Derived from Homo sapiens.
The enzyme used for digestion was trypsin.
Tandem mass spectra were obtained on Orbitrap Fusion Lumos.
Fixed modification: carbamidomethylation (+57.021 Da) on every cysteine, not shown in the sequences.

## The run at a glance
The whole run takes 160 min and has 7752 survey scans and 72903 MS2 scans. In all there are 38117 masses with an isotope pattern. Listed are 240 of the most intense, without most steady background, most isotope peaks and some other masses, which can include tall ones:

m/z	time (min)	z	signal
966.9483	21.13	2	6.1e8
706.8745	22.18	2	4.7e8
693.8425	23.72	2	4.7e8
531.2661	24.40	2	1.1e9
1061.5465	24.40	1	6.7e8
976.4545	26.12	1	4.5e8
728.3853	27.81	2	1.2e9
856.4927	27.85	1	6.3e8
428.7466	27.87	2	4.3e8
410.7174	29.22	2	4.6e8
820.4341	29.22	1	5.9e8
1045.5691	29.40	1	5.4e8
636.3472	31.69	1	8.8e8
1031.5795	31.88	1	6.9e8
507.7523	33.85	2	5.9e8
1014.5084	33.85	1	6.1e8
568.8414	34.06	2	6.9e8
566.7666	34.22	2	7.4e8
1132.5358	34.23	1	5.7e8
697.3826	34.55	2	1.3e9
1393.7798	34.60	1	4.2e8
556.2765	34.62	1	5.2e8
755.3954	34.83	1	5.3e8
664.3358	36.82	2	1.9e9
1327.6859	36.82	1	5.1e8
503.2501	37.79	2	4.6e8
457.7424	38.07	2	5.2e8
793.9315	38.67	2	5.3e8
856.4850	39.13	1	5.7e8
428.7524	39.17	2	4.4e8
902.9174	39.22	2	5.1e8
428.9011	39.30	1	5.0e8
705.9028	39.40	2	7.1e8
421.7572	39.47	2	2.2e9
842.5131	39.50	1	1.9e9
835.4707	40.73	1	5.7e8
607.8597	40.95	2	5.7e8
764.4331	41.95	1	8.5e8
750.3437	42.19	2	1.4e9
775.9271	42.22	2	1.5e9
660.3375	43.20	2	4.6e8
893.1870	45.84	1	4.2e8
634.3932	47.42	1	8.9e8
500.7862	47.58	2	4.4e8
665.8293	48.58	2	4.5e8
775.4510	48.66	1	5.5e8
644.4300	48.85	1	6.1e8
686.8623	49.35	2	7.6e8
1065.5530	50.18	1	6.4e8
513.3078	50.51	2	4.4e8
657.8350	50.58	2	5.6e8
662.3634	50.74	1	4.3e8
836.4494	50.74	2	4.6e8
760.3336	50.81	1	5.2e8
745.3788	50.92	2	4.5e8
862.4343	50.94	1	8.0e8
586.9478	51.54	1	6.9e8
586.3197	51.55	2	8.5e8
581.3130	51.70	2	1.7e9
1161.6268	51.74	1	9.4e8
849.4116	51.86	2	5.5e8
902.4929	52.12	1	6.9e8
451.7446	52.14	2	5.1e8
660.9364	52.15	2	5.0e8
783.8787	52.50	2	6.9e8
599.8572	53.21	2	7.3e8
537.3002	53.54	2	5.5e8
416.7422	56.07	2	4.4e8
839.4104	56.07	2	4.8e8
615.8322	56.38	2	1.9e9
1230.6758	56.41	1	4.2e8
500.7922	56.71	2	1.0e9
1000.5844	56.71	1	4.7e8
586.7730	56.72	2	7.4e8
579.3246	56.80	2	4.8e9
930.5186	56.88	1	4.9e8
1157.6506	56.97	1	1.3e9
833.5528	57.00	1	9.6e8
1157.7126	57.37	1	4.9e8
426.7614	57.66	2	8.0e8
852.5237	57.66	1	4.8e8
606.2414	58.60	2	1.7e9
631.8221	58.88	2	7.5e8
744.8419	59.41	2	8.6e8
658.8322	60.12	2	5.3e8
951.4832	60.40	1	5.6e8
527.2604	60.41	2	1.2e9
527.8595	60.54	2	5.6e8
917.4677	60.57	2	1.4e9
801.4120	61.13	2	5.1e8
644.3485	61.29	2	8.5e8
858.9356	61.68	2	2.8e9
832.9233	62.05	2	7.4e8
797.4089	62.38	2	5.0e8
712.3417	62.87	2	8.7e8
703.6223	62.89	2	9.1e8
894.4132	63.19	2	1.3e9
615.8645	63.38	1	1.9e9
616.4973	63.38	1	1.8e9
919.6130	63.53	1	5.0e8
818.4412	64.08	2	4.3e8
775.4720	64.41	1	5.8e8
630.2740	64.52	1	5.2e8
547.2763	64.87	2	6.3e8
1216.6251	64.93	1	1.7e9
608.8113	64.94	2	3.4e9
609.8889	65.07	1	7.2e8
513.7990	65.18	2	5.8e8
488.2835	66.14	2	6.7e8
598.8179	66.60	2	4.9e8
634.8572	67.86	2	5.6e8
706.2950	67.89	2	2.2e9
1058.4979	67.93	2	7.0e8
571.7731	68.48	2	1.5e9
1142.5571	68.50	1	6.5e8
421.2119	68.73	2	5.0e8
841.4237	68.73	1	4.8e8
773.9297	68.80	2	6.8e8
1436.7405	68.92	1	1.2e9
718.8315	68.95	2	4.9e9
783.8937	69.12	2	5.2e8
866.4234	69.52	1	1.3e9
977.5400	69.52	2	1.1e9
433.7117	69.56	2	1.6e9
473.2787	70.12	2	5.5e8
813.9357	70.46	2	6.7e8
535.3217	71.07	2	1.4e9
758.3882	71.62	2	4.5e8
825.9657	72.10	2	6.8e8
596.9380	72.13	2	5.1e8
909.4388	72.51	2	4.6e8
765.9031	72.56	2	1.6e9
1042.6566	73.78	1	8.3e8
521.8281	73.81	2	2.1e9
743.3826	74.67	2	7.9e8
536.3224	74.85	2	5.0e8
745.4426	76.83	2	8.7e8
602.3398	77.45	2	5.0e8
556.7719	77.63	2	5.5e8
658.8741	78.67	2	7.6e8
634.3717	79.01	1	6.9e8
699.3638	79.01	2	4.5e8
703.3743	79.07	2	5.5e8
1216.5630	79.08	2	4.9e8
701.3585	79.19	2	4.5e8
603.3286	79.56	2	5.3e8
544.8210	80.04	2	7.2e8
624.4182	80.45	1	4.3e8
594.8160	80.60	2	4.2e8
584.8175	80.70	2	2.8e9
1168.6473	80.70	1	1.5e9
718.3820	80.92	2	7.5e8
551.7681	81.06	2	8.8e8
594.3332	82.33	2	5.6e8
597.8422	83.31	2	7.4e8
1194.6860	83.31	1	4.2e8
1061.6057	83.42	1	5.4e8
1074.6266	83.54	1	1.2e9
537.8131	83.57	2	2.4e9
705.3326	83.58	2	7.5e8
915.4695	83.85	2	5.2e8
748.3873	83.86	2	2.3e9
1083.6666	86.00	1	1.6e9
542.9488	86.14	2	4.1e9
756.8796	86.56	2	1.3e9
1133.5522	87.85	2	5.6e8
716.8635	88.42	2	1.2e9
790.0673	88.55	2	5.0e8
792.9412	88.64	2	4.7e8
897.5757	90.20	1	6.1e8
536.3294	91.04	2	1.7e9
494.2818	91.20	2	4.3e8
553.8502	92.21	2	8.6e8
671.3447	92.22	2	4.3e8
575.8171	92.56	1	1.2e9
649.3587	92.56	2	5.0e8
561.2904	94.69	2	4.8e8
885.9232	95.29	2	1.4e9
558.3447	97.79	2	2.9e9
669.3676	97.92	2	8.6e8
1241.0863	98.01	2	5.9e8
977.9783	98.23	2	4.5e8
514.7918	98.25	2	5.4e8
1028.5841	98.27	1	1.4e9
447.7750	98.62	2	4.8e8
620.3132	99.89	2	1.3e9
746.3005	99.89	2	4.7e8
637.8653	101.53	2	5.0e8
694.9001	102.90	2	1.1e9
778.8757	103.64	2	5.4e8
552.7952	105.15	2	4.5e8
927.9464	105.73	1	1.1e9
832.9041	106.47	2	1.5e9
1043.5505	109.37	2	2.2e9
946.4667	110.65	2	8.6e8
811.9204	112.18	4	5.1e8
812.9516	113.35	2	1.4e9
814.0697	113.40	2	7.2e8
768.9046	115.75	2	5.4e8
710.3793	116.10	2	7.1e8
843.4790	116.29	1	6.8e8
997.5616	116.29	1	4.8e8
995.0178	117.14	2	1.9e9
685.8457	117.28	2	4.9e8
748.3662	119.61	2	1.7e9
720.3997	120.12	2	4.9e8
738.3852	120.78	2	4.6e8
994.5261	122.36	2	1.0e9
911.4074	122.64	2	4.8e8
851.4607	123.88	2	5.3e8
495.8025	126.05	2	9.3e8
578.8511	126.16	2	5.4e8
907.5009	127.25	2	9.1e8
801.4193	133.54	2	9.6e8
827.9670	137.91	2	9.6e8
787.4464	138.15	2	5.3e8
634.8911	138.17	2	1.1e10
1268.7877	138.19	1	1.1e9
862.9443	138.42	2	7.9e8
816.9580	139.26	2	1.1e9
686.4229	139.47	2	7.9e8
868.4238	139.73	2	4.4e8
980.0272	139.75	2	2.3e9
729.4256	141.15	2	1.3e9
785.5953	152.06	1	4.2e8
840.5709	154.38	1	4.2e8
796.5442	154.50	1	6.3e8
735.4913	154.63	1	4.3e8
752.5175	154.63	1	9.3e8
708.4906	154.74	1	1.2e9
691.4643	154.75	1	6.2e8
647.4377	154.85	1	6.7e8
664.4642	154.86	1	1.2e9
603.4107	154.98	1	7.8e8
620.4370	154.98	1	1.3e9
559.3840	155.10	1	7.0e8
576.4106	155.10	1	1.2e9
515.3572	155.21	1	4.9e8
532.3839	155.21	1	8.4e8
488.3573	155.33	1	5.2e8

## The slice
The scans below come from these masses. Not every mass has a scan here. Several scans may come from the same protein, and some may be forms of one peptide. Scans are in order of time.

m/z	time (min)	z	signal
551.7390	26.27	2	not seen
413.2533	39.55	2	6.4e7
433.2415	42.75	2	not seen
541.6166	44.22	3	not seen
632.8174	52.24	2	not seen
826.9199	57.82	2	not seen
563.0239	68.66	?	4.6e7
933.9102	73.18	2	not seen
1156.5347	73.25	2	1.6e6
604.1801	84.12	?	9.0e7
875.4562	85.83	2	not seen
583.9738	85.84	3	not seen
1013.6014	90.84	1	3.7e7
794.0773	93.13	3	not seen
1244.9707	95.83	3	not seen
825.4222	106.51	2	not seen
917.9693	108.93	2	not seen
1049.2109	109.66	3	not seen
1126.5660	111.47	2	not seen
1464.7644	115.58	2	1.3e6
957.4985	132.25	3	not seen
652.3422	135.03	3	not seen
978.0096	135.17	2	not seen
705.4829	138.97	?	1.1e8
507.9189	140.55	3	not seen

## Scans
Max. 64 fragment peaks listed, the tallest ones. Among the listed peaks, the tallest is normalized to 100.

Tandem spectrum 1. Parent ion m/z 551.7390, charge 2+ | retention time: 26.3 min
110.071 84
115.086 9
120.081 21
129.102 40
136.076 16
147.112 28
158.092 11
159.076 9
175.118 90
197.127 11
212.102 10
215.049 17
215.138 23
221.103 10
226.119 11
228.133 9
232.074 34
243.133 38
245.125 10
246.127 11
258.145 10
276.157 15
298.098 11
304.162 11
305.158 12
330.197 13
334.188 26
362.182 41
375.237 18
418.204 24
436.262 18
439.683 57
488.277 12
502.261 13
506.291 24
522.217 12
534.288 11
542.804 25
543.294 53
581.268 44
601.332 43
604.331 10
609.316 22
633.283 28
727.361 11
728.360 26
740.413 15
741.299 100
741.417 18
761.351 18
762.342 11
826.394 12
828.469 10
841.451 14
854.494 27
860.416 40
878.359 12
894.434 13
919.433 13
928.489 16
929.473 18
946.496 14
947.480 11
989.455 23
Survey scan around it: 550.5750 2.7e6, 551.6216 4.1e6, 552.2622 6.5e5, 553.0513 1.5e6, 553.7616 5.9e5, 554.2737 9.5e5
Call: (-17.03)-QLHCYNER
Conf.: very strong, 99%
Other contenders: none in contention
Source protein: NBAS subunit of NRZ tethering complex (NBAS, A2RRP1)
Interpreted peaks: 110.071 is immonium H, 136.076 is immonium Y, 158.092 is y1-NH3, 175.118 is y1, 197.127 is a2, 304.162 is y2, 334.188 is a3, 362.182 is b3, 418.204 is y3, 439.683 is y6(2+), 522.217 is b4, 581.268 is y4, 741.299 is y5, 878.359 is y6

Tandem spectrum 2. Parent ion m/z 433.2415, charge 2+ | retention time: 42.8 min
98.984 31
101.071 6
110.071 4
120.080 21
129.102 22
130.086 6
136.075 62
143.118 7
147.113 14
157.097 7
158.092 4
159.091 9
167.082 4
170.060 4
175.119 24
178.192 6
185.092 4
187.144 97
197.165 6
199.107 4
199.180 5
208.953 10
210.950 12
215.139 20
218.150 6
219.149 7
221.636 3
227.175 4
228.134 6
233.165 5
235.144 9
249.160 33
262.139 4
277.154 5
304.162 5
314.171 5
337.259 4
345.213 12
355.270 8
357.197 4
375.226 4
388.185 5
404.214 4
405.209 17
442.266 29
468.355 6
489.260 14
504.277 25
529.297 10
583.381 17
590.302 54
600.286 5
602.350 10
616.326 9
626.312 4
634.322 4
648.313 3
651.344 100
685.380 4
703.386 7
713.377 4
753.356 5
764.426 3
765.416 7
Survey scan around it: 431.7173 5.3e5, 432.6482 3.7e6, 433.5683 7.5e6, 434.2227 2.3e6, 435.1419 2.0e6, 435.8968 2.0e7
Call: TLFVTER
Conf.: very strong, 99%
Other contenders: none in contention
Source protein: Sideroflexin-5 (SFXN5, Q8TD22)
Interpreted peaks: 120.080 is immonium F, 158.092 is y1-NH3, 175.119 is y1, 187.144 is a2, 215.139 is b2, 304.162 is y2, 388.185 is y3-NH3, 405.209 is y3, 504.277 is y4, 634.322 is y5-NH3, 651.344 is y5, 764.426 is y6
Looks chimeric with: KLLLDPSSPPTK [z=3] - 147.113 is y1, 345.213 is y3, 355.270 is b3, 442.266 is y4, 468.355 is b4, 529.297 is y5, 583.381 is b5, 616.326 is y6, 713.377 is y7

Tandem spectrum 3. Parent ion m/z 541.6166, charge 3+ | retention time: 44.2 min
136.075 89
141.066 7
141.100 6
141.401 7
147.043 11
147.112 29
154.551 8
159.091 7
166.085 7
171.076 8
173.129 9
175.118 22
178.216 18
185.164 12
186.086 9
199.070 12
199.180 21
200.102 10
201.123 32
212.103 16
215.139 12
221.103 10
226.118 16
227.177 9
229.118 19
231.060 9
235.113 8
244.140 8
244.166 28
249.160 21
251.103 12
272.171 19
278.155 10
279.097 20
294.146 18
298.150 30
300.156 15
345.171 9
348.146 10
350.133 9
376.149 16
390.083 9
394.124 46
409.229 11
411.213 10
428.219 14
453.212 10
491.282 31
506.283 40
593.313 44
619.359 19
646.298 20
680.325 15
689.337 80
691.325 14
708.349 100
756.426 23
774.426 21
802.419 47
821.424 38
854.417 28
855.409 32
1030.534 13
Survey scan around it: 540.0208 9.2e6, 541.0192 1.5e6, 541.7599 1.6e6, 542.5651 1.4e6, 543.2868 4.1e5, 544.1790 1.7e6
Call: SRPSFNLLDSPHPR
Conf.: very strong, 99%
Other contenders: none in contention
Source protein: Phosphorylase b kinase regulatory subunit alpha, skeletal muscle isoform (PHKA1, P46020)
Interpreted peaks: 175.118 is y1, 244.140 is b2, 272.171 is y2, 345.171 is b6(2+), 409.229 is y3, 411.213 is y7(2+), 428.219 is b4, 506.283 is y4, 593.313 is y5, 689.337 is b6, 708.349 is y6, 774.426 is a7, 802.419 is b7, 821.424 is y7, 1030.534 is b9

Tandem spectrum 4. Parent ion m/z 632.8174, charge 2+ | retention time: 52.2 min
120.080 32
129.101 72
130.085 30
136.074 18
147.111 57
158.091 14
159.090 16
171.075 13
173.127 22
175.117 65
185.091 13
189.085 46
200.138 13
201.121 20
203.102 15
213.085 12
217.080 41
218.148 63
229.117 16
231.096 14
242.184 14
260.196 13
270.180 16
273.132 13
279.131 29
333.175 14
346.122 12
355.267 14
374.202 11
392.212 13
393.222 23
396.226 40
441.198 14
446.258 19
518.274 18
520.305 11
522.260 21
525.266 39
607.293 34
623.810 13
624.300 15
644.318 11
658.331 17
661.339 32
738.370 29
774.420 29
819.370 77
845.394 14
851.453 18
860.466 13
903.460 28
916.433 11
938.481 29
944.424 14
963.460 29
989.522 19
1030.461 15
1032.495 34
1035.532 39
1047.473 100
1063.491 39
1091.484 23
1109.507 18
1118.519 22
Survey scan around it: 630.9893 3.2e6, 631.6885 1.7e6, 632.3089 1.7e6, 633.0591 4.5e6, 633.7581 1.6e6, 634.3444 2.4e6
Call: RTYWPDLDAK
Conf.: very strong, 99%
Other contenders: none in contention
Source protein: Inactive phospholipase D5 (PLD5, Q8N7P1)
Interpreted peaks: 129.101 is y1-H2O, 130.085 is y1-NH3, 136.074 is immonium Y, 147.111 is y1, 159.090 is immonium W, 200.138 is y2-H2O, 201.121 is y2-NH3, 218.148 is y2, 333.175 is y3, 393.222 is a3, 441.198 is int(PDLD), 446.258 is y4, 607.293 is b4, 623.810 is parent-H2O(2+), 624.300 is parent-NH3(2+), 658.331 is y6, 819.370 is b6, 1030.461 is b8-NH3, 1047.473 is b8, 1091.484 is y9-NH3, 1118.519 is b9

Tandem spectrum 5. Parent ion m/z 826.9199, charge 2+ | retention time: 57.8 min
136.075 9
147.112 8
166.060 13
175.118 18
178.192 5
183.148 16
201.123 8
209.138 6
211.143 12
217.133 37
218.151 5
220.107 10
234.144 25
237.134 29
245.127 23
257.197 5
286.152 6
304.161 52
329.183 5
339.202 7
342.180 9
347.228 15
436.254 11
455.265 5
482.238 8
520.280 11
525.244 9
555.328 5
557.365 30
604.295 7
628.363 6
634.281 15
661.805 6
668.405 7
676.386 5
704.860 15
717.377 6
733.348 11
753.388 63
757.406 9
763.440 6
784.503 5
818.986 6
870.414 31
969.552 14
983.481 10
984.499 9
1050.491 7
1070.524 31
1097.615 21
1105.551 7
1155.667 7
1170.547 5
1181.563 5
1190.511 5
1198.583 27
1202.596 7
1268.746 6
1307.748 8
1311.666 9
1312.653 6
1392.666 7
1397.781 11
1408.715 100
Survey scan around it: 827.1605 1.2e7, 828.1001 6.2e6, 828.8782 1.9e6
Call: FPPIQSIHVSQDER
Conf.: very strong, 99%
Other contenders: none in contention
Source protein: H(+)/Cl(-) exchange transporter 7 (CLCN7, P51798)
Interpreted peaks: 175.118 is y1, 183.148 is int(PI-CO), 201.123 is int(SI), 209.138 is int(HV-CO), 211.143 is int(PI), 217.133 is a2, 237.134 is int(HV), 245.127 is b2, 286.152 is y2-H2O, 304.161 is y2, 329.183 is int(IQS), 339.202 is int(PIQ), 342.180 is b3, 436.254 is int(PPIQ), 455.265 is b4, 634.281 is y5, 704.860 is y12(2+), 733.348 is y6, 753.388 is y13(2+), 870.414 is y7, 983.481 is y8, 1070.524 is y9, 1181.563 is y10-NH3, 1198.583 is y10, 1311.666 is y11, 1408.715 is y12
Looks chimeric with: KKELEEIVQPIISK [z=2] - 147.112 is y1, 234.144 is y2, 257.197 is b2, 347.228 is y3, 557.365 is y5, 628.363 is b5, 757.406 is b6, 1097.615 is b9, 1155.667 is y10, 1268.746 is y11, 1307.748 is b11, 1397.781 is y12

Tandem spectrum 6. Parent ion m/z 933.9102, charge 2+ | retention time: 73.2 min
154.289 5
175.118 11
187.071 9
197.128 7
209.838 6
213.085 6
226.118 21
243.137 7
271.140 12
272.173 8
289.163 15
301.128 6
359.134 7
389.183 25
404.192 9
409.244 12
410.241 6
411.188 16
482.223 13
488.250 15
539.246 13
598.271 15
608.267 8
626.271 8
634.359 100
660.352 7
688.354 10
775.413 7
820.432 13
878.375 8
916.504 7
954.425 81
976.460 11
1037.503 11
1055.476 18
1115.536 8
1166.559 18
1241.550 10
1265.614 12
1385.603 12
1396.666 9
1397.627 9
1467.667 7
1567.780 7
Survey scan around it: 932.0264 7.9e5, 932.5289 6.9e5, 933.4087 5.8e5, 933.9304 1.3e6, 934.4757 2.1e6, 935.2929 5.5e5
Call: ELE(-18.01)GAGSWTPCVGHDGGR
Conf.: weak, 45%
Other contenders: ELEGAGS(-18.01)WTPCVGHDGGR - very weak, 30%; E(-18.01)LEGAGSWTPCVGHDGGR - very weak, 10%
Source protein: Sodium/iodide cotransporter (SLC5A5, Q92911)
Interpreted peaks under the best match: 175.118 is y1, 243.137 is b2, 289.163 is y3, 404.192 is y4, 411.188 is b4, 482.223 is b5, 539.246 is b6, 598.271 is y6, 608.267 is b7-H2O, 626.271 is b7, 954.425 is y9, 1055.476 is y10, 1241.550 is y11, 1385.603 is y13

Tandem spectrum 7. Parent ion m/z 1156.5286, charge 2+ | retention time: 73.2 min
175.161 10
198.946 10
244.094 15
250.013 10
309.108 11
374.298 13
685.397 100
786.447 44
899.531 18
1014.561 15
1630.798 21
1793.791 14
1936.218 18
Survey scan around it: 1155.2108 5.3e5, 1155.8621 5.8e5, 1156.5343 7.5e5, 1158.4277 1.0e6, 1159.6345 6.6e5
Call: SSSLGSYDDEQEDLTPAQLTR
Conf.: strong, 90%
Other contenders: none in contention
Source protein: Protein FAM13A (FAM13A, O94988)
Interpreted peaks: 244.094 is b3-H2O, 685.397 is y6, 786.447 is y7, 899.531 is y8, 1014.561 is y9, 1793.791 is y15

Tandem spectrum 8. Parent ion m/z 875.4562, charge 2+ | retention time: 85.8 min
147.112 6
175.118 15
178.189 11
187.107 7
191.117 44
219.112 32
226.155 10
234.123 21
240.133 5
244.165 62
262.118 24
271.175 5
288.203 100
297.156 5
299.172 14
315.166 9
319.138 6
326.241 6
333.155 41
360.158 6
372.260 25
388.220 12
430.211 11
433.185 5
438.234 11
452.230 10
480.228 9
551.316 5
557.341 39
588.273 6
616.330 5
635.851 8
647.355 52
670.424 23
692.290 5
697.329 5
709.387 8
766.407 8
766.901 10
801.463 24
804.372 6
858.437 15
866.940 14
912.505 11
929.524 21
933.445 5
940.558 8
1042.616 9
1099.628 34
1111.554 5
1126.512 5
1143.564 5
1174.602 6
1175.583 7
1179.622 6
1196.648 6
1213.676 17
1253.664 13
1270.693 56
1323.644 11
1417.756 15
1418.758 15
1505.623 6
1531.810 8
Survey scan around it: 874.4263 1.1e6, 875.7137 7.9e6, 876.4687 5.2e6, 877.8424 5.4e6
Call: AFNFGNGLQMLGQKPK
Conf.: very strong, 99%
Other contenders: none in contention
Source protein: Fatty acid CoA ligase Acsl3 (ACSL3, O95573)
Interpreted peaks: 147.112 is y1, 191.117 is a2, 219.112 is b2, 226.155 is y2-H2O, 234.123 is int(FN-CO), 244.165 is y2, 262.118 is int(FN), 299.172 is int(GLQ), 319.138 is int(NFG), 333.155 is b3, 372.260 is y3, 430.211 is int(GLQM), 433.185 is int(NFGN), 452.230 is a4, 480.228 is b4, 557.341 is y5, 635.851 is y12(2+), 670.424 is y6, 709.387 is y13(2+), 766.407 is y14(2+), 801.463 is y7, 804.372 is b8-NH3, 866.940 is parent-NH3(2+), 912.505 is y8-NH3, 929.524 is y8, 1042.616 is y9, 1099.628 is y10, 1175.583 is b11-H2O, 1196.648 is y11-NH3, 1213.676 is y11, 1253.664 is y12-NH3, 1270.693 is y12, 1417.756 is y13, 1418.758 is y13 isotope, 1531.810 is y14

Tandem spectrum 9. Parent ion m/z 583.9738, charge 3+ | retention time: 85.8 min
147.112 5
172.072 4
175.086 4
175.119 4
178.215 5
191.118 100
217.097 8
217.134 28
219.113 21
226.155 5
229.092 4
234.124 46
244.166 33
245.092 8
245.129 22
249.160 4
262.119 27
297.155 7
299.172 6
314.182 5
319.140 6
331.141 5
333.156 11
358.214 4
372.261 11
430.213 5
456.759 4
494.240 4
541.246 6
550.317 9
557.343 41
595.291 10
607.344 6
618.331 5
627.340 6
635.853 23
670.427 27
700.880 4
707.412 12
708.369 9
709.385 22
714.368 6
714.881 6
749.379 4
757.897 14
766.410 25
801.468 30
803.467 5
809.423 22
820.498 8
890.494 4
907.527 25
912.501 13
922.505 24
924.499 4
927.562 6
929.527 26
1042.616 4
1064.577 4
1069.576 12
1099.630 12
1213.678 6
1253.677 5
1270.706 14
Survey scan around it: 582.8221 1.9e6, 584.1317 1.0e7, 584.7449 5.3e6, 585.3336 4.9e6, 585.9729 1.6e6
Same neutral mass as scan 8, at another charge and at about the same time. Shared peaks include that scan's y8, y9, y10, y11, y12, y12(2+), y13(2+) and y14(2+).
Call: AFNFGNGLQMLGQKPK
Conf.: very strong, 99%
Other contenders: none in contention
Source protein: Fatty acid CoA ligase Acsl3 (ACSL3, O95573)
Interpreted peaks: 147.112 is y1, 172.072 is int(GN), 191.118 is a2, 219.113 is b2, 226.155 is y2-H2O, 229.092 is int(GNG), 234.124 is int(FN-CO), 244.166 is y2, 262.119 is int(FN), 299.172 is int(GLQ), 314.182 is int(GQK), 319.140 is int(NFG), 333.156 is b3, 372.261 is y3, 430.213 is int(GLQM), 456.759 is y8-NH3(2+), 550.317 is y10(2+), 557.343 is y5, 607.344 is y11(2+), 627.340 is y12-NH3(2+), 635.853 is y12(2+), 670.427 is y6, 700.880 is y13-NH3(2+), 709.385 is y13(2+), 757.897 is y14-NH3(2+), 766.410 is y14(2+), 801.468 is y7, 912.501 is y8-NH3, 929.527 is y8, 1042.616 is y9, 1099.630 is y10, 1213.678 is y11, 1253.677 is y12-NH3, 1270.706 is y12

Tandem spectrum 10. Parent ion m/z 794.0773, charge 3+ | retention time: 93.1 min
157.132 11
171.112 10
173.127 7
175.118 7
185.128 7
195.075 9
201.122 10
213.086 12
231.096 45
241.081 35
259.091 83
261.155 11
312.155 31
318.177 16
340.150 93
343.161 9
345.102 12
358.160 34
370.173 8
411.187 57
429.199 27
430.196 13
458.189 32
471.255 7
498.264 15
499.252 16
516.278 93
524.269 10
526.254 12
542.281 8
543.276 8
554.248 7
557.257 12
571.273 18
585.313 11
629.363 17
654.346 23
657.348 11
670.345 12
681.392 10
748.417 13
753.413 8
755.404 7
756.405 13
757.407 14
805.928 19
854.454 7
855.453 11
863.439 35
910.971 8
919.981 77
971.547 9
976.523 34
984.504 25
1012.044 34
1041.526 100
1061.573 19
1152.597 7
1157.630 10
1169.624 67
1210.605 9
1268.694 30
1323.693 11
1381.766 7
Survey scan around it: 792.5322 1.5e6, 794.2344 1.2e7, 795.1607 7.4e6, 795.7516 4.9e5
Call: EEVAILDDNLVKGPEELPTGNK
Conf.: very strong, 99%
Other contenders: none in contention
Source protein: Sodium/iodide cotransporter (SLC5A5, Q92911)
Interpreted peaks: 157.132 is int(AI-CO), 171.112 is int(VA), 185.128 is int(AI), 231.096 is a2, 241.081 is b2-H2O, 259.091 is b2, 261.155 is y2, 318.177 is y3, 340.150 is b3-H2O, 343.161 is int(DNL), 345.102 is int(DDN), 358.160 is b3, 370.173 is int(PTGN), 411.187 is b4-H2O, 429.199 is b4, 458.189 is int(LDDN), 498.264 is y5-H2O, 499.252 is y5-NH3, 516.278 is y5, 524.269 is b5-H2O, 542.281 is b5, 585.313 is y11(2+), 629.363 is y6, 748.417 is y14(2+), 805.928 is y15(2+), 863.439 is y16(2+), 910.971 is y17-H2O(2+), 919.981 is y17(2+), 976.523 is y18(2+), 984.504 is y9, 1012.044 is y19(2+), 1041.526 is y10, 1061.573 is y20(2+), 1152.597 is y11-NH3, 1169.624 is y11, 1268.694 is y12, 1381.766 is y13

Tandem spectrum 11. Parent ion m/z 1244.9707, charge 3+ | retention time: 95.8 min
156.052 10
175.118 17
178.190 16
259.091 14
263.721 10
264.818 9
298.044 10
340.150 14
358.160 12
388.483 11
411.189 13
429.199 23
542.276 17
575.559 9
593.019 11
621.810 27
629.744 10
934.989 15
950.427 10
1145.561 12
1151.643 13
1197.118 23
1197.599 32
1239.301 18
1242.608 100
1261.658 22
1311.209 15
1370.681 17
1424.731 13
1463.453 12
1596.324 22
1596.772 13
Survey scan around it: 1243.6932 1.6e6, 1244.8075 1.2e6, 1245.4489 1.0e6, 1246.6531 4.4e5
Relative to scan 10, this peptide measures about 1352.68 Da heavier. Recurring here: that scan's b2, b3, b4 and b5. Moved by the same mass, divided by the ion's charge: that scan's y11(2+) to 1261.658 (y23(2+) here), y14(2+) to 1424.731 (y26(2+) here), y17(2+) to 1596.324 (y29(2+) here).
Call: EEVAILDDNLVKGPEELPTGN(+0.98)KKPPGFLPTNEDR
Conf.: moderate, 80%
Other contenders: none in contention
Source protein: Sodium/iodide cotransporter (SLC5A5, Q92911), if the peptide is right
Interpreted peaks: 175.118 is y1, 259.091 is b2, 340.150 is b3-H2O, 358.160 is b3, 411.189 is b4-H2O, 429.199 is b4, 542.276 is b5, 621.810 is y11(2+), 934.989 is y17(2+), 1145.561 is y10, 1197.599 is y22(2+), 1239.301 is parent-NH3(3+), 1242.608 is y11, 1261.658 is y23(2+), 1370.681 is y12, 1424.731 is y26(2+), 1596.324 is y29(2+), 1596.772 is y14-NH3

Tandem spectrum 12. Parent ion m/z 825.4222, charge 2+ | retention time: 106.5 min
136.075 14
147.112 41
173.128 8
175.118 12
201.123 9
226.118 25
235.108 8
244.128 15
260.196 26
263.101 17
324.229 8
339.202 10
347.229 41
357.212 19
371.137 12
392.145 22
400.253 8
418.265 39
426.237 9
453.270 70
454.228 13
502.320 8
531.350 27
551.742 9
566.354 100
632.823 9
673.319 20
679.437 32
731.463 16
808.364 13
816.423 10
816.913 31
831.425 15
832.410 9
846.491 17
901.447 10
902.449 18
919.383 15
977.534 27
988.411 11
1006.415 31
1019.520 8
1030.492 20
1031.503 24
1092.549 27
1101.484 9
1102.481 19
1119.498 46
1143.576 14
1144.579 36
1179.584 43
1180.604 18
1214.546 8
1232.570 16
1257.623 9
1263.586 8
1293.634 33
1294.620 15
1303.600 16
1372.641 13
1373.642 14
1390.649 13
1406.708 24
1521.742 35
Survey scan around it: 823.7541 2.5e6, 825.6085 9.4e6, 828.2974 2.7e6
Call: KDLNSDMDSILASLK
Conf.: very strong, 99%
Other contenders: none in contention
Source protein: Trifunctional enzyme subunit alpha, mitochondrial (HADHA, P40939)
Interpreted peaks: 147.112 is y1, 173.128 is int(SI-CO), 201.123 is int(SI), 226.118 is b2-H2O, 244.128 is b2, 260.196 is y2, 339.202 is b3-H2O, 347.229 is y3, 357.212 is b3, 400.253 is y4-H2O, 418.265 is y4, 454.228 is b4-NH3, 531.350 is y5, 551.742 is b10-NH3(2+), 673.319 is b6, 731.463 is y7, 816.423 is parent-H2O(2+), 816.913 is parent-NH3(2+), 846.491 is y8, 919.383 is b8, 977.534 is y9, 988.411 is b9-H2O, 1006.415 is b9, 1092.549 is y10, 1101.484 is b10-H2O, 1102.481 is b10-NH3, 1119.498 is b10, 1179.584 is y11, 1232.570 is b11, 1293.634 is y12, 1303.600 is b12, 1372.641 is b13-H2O, 1373.642 is b13-H2O isotope, 1390.649 is b13, 1406.708 is y13, 1521.742 is y14

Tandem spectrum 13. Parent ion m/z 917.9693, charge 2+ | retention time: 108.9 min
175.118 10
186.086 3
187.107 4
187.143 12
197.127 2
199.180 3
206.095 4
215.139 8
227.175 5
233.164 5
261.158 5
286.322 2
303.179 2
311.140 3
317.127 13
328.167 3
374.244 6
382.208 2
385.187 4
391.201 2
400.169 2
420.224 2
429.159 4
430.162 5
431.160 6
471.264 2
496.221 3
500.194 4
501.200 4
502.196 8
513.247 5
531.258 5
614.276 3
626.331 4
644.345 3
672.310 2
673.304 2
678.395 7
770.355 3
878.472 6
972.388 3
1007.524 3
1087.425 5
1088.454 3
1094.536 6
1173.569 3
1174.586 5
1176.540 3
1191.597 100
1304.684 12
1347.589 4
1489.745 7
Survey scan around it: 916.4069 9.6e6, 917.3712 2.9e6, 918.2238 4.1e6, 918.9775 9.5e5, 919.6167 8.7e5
Call: TLMGQIPSEAELNYLR
Conf.: very strong, 99%
Other contenders: none in contention
Source protein: Band 4.1-like protein 4A (EPB41L4A, Q9HCS5)
Interpreted peaks: 175.118 is y1, 186.086 is int(GQ), 187.143 is a2, 197.127 is b2-H2O, 215.139 is b2, 317.127 is int(MGQ), 328.167 is b3-H2O, 385.187 is b4-H2O, 513.247 is b5-H2O, 531.258 is b5, 626.331 is b6-H2O, 644.345 is b6, 678.395 is y5, 878.472 is y7, 1007.524 is y8, 1094.536 is y9, 1173.569 is y10-H2O, 1174.586 is y10-NH3, 1191.597 is y10, 1304.684 is y11, 1489.745 is y13

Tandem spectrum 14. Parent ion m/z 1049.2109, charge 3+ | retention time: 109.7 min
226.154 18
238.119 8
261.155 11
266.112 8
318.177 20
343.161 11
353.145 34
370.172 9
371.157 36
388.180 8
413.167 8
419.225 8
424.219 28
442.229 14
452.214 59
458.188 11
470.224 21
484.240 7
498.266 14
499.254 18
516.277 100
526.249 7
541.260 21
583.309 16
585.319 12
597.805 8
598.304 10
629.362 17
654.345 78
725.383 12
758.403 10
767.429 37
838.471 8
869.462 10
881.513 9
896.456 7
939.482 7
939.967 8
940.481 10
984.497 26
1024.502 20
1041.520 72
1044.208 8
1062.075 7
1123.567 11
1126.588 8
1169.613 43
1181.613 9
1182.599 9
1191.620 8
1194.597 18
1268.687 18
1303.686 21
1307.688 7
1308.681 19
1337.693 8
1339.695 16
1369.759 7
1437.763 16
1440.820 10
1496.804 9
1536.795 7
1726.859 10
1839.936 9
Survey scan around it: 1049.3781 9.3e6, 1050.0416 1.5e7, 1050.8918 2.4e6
Relative to scan 10, this peptide measures about 765.40 Da heavier. Shared peaks include scan 10's y3, y5, y6, y9, y10, y11, y11(2+) and y12. Shifted by that mass: scan 10's b2 to 1024.502 (b10 here), b3 to 1123.567 (b11 here), b4 to 1194.597 (b12 here), b5 to 1307.688 (b13 here).
Call: (-17.03)-QTASVAPKEEVAILDDNLVKGPEELPTGNK
Conf.: very strong, 99%
Other contenders: none in contention
Source protein: Sodium/iodide cotransporter (SLC5A5, Q92911)
Interpreted peaks: 226.154 is int(PK), 261.155 is y2, 266.112 is b3-H2O, 318.177 is y3, 343.161 is a4, 353.145 is b4-H2O, 370.172 is int(PTGN), 371.157 is b4, 413.167 is int(GPEE), 419.225 is y4, 442.229 is a5, 452.214 is b5-H2O, 458.188 is int(LDDN), 470.224 is b5, 484.240 is y9-NH3(2+), 498.266 is y5-H2O, 499.254 is y5-NH3, 516.277 is y5, 541.260 is b6, 583.309 is int(PKEEV), 585.319 is y11(2+), 597.805 is b12(2+), 598.304 is b12(2+) isotope, 629.362 is y6, 654.345 is b13(2+), 758.403 is y7, 939.482 is b18(2+), 984.497 is y9, 1024.502 is b10, 1041.520 is y10, 1123.567 is b11, 1169.613 is y11, 1181.613 is y22-H2O(2+), 1194.597 is b12, 1268.687 is y12, 1307.688 is b13

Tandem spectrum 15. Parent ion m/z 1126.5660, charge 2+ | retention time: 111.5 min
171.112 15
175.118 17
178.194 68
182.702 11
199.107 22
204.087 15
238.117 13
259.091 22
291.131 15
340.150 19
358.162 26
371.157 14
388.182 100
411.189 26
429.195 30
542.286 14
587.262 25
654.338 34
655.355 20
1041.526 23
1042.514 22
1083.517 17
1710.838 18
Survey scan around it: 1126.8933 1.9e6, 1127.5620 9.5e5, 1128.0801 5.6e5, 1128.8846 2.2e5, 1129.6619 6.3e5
Relative to scan 10, this peptide measures about 128.09 Da lighter. The peaks in common include scan 10's b2, b3, b4 and b5. Moved by the same mass: scan 10's y5 to 388.182 (y4 here), y11 to 1041.526 (y10 here).
Call: EEVAILDDNLVKGPEELPTGN
Conf.: strong, 90%
Other contenders: none in contention
Source protein: Sodium/iodide cotransporter (SLC5A5, Q92911)
Interpreted peaks: 171.112 is int(VA), 199.107 is int(PT), 259.091 is b2, 291.131 is y3, 340.150 is b3-H2O, 358.162 is b3, 371.157 is y4-NH3, 388.182 is y4, 411.189 is b4-H2O, 429.195 is b4, 542.286 is b5, 655.355 is b6, 1041.526 is y10, 1710.838 is y16

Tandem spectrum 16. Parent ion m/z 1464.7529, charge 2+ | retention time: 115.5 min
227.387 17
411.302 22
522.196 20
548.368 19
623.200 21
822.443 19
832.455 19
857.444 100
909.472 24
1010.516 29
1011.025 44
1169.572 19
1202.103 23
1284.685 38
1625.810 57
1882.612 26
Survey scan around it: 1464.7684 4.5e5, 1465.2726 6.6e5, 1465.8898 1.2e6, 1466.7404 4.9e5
Call: GLGGLQPAQSPPLSPEDSLGAVGPASLEQR
Conf.: weak, 60%
Other contenders: none in contention
Source protein: Reduced folate transporter (SLC19A1, P41440), if the peptide is right
Interpreted peaks: 822.443 is b9, 857.444 is y8, 909.472 is b10, 1010.516 is y20(2+), 1011.025 is y20(2+) isotope, 1202.103 is y24(2+), 1284.685 is y13, 1625.810 is y16

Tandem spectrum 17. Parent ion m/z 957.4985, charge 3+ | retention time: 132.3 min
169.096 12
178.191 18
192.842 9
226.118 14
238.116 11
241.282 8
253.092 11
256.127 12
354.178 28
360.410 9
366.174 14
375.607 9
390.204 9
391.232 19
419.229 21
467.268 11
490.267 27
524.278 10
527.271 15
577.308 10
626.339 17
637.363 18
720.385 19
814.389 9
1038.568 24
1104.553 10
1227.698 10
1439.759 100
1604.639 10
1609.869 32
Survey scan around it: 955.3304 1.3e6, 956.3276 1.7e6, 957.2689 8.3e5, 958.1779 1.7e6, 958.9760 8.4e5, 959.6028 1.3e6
Call: (-17.03)-QPIPASSMPQQIGIPTSSLTQVVHSAGR
Conf.: strong, 90%
Other contenders: none in contention
Source protein: Serine/threonine-protein kinase WNK1 (WNK1, Q9H4A3)
Interpreted peaks: 169.096 is int(PA), 226.118 is int(PQ), 354.178 is int(PQQ), 390.204 is y4, 391.232 is a4, 419.229 is b4, 490.267 is b5, 527.271 is y5, 577.308 is b6, 626.339 is y6, 720.385 is y14(2+), 1038.568 is y20(2+), 1439.759 is y14, 1609.869 is y16

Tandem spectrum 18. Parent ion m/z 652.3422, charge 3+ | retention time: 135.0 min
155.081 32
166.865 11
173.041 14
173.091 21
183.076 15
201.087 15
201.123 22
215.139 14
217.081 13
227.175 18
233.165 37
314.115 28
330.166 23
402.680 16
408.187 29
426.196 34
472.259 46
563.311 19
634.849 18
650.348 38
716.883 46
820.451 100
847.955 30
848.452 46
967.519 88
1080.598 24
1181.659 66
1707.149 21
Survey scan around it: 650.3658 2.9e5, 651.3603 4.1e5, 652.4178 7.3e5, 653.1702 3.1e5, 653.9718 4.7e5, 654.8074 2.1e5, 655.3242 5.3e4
Call: EAMTDIITLFGLSSNSKK
Conf.: strong, 90%
Other contenders: none in contention
Source protein: Carnitine O-palmitoyltransferase 1, liver isoform (CPT1A, P50416)
Interpreted peaks: 173.091 is a2, 183.076 is b2-H2O, 201.087 is b2, 201.123 is int(LS), 215.139 is int(IT), 217.081 is int(TD), 227.175 is int(II), 314.115 is b3-H2O, 330.166 is int(TDI), 563.311 is y5, 650.348 is y6, 820.451 is y8, 967.519 is y9, 1080.598 is y10, 1181.659 is y11

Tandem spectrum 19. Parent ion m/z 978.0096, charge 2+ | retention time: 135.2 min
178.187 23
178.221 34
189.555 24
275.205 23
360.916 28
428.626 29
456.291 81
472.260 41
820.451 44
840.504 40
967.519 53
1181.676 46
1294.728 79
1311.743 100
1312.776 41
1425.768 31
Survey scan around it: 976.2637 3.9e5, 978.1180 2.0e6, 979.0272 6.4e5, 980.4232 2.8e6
Same neutral mass as scan 18, in a different charge state and at about the same time. Recurring here: scan 18's y8, y9 and y11.
Call: EAMTDIITLFGLSSNSKK
Conf.: strong, 90%
Other contenders: none in contention
Source protein: Carnitine O-palmitoyltransferase 1, liver isoform (CPT1A, P50416)
Interpreted peaks: 275.205 is y2, 820.451 is y8, 967.519 is y9, 1181.676 is y11, 1294.728 is y12

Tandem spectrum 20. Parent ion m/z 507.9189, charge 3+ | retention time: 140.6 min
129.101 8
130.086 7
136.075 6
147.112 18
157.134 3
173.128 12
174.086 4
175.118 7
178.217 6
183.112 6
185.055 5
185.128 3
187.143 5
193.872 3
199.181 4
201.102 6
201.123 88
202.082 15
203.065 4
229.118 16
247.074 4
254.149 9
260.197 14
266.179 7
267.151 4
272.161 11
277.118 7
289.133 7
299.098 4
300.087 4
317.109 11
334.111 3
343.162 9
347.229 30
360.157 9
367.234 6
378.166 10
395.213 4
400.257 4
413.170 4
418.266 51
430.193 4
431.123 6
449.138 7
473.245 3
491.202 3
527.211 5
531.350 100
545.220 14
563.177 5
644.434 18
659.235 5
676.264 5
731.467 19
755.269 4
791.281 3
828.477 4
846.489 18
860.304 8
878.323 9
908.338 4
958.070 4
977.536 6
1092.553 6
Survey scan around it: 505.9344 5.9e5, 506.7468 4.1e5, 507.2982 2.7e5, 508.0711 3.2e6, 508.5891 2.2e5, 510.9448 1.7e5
Compared with scan 12, this peptide measures about 128.09 Da lighter. The peaks in common include that scan's y2, y3, y4, y5, y7, y8, y9 and y10. Shifted by that mass: that scan's b3 to 229.118 (b2 here), b6 to 545.220 (b5 here), b8 to 791.281 (b7 here), b9 to 878.323 (b8 here).
Call: DLNSDMDSILASLK
Conf.: very strong, 99%
Other contenders: none in contention
Source protein: Trifunctional enzyme subunit alpha, mitochondrial (HADHA, P40939)
Interpreted peaks: 129.101 is y1-H2O, 130.086 is y1-NH3, 147.112 is y1, 157.134 is int(LA-CO), 174.086 is int(NS-CO), 185.055 is int(SD-H2O), 185.128 is int(LA), 201.123 is a2, 202.082 is int(NS), 203.065 is int(SD), 229.118 is b2, 247.074 is int(DM), 254.149 is int(LAS-H2O), 260.197 is y2, 266.179 is y5(2+), 272.161 is int(LAS), 299.098 is int(NSD-H2O), 317.109 is int(NSD), 343.162 is b3, 347.229 is y3, 400.257 is y4-H2O, 413.170 is b4-NH3, 418.266 is y4, 430.193 is b4, 527.211 is b5-H2O, 531.350 is y5, 545.220 is b5, 644.434 is y6, 659.235 is b6-NH3, 676.264 is b6, 731.467 is y7, 791.281 is b7, 828.477 is y8-H2O, 846.489 is y8, 860.304 is b8-H2O, 878.323 is b8, 977.536 is y9, 1092.553 is y10

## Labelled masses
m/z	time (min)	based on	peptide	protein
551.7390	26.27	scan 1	(-17.03)-QLHCYNER	NBAS
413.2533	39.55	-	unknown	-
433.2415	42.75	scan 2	TLFVTER	SFXN5
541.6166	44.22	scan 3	SRPSFNLLDSPHPR	PHKA1
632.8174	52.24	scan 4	RTYWPDLDAK	PLD5
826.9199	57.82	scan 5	FPPIQSIHVSQDER	CLCN7
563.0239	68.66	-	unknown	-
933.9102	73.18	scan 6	ELE(-18.01)GAGSWTPCVGHDGGR (site uncertain)	SLC5A5
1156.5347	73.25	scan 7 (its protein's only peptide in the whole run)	SSSLGSYDDEQEDLTPAQLTR	FAM13A (rests on one peptide)
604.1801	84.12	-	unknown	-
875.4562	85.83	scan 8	AFNFGNGLQMLGQKPK	ACSL3
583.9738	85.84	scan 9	AFNFGNGLQMLGQKPK	ACSL3
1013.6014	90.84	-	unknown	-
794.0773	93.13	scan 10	EEVAILDDNLVKGPEELPTGNK	SLC5A5
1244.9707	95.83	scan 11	EEVAILDDNLVKGPEELPTGN(+0.98)KKPPGFLPTNEDR (uncertain)	SLC5A5, if the peptide is right
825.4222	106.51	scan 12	KDLNSDMDSILASLK	HADHA
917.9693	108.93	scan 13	TLMGQIPSEAELNYLR	EPB41L4A
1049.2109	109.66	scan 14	(-17.03)-QTASVAPKEEVAILDDNLVKGPEELPTGNK	SLC5A5
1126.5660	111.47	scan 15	EEVAILDDNLVKGPEELPTGN	SLC5A5
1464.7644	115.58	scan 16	GLGGLQPAQSPPLSPEDSLGAVGPASLEQR (uncertain)	SLC19A1, if the peptide is right
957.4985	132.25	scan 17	(-17.03)-QPIPASSMPQQIGIPTSSLTQVVHSAGR	WNK1
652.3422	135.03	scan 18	EAMTDIITLFGLSSNSKK	CPT1A
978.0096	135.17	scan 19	EAMTDIITLFGLSSNSKK	CPT1A
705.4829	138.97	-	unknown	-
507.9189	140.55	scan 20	DLNSDMDSILASLK	HADHA

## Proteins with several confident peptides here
- Scans 6, 10, 14 and 15: 4 peptides of Sodium/iodide cotransporter (SLC5A5, Q92911). These scans cover residues 570-599 and 619-636 of its 643 residues. Scan 11 may belong here too.
- Scans 12 and 20: 2 peptides of Trifunctional enzyme subunit alpha, mitochondrial (HADHA, P40939). These scans cover residues 646-660 of its 763 residues.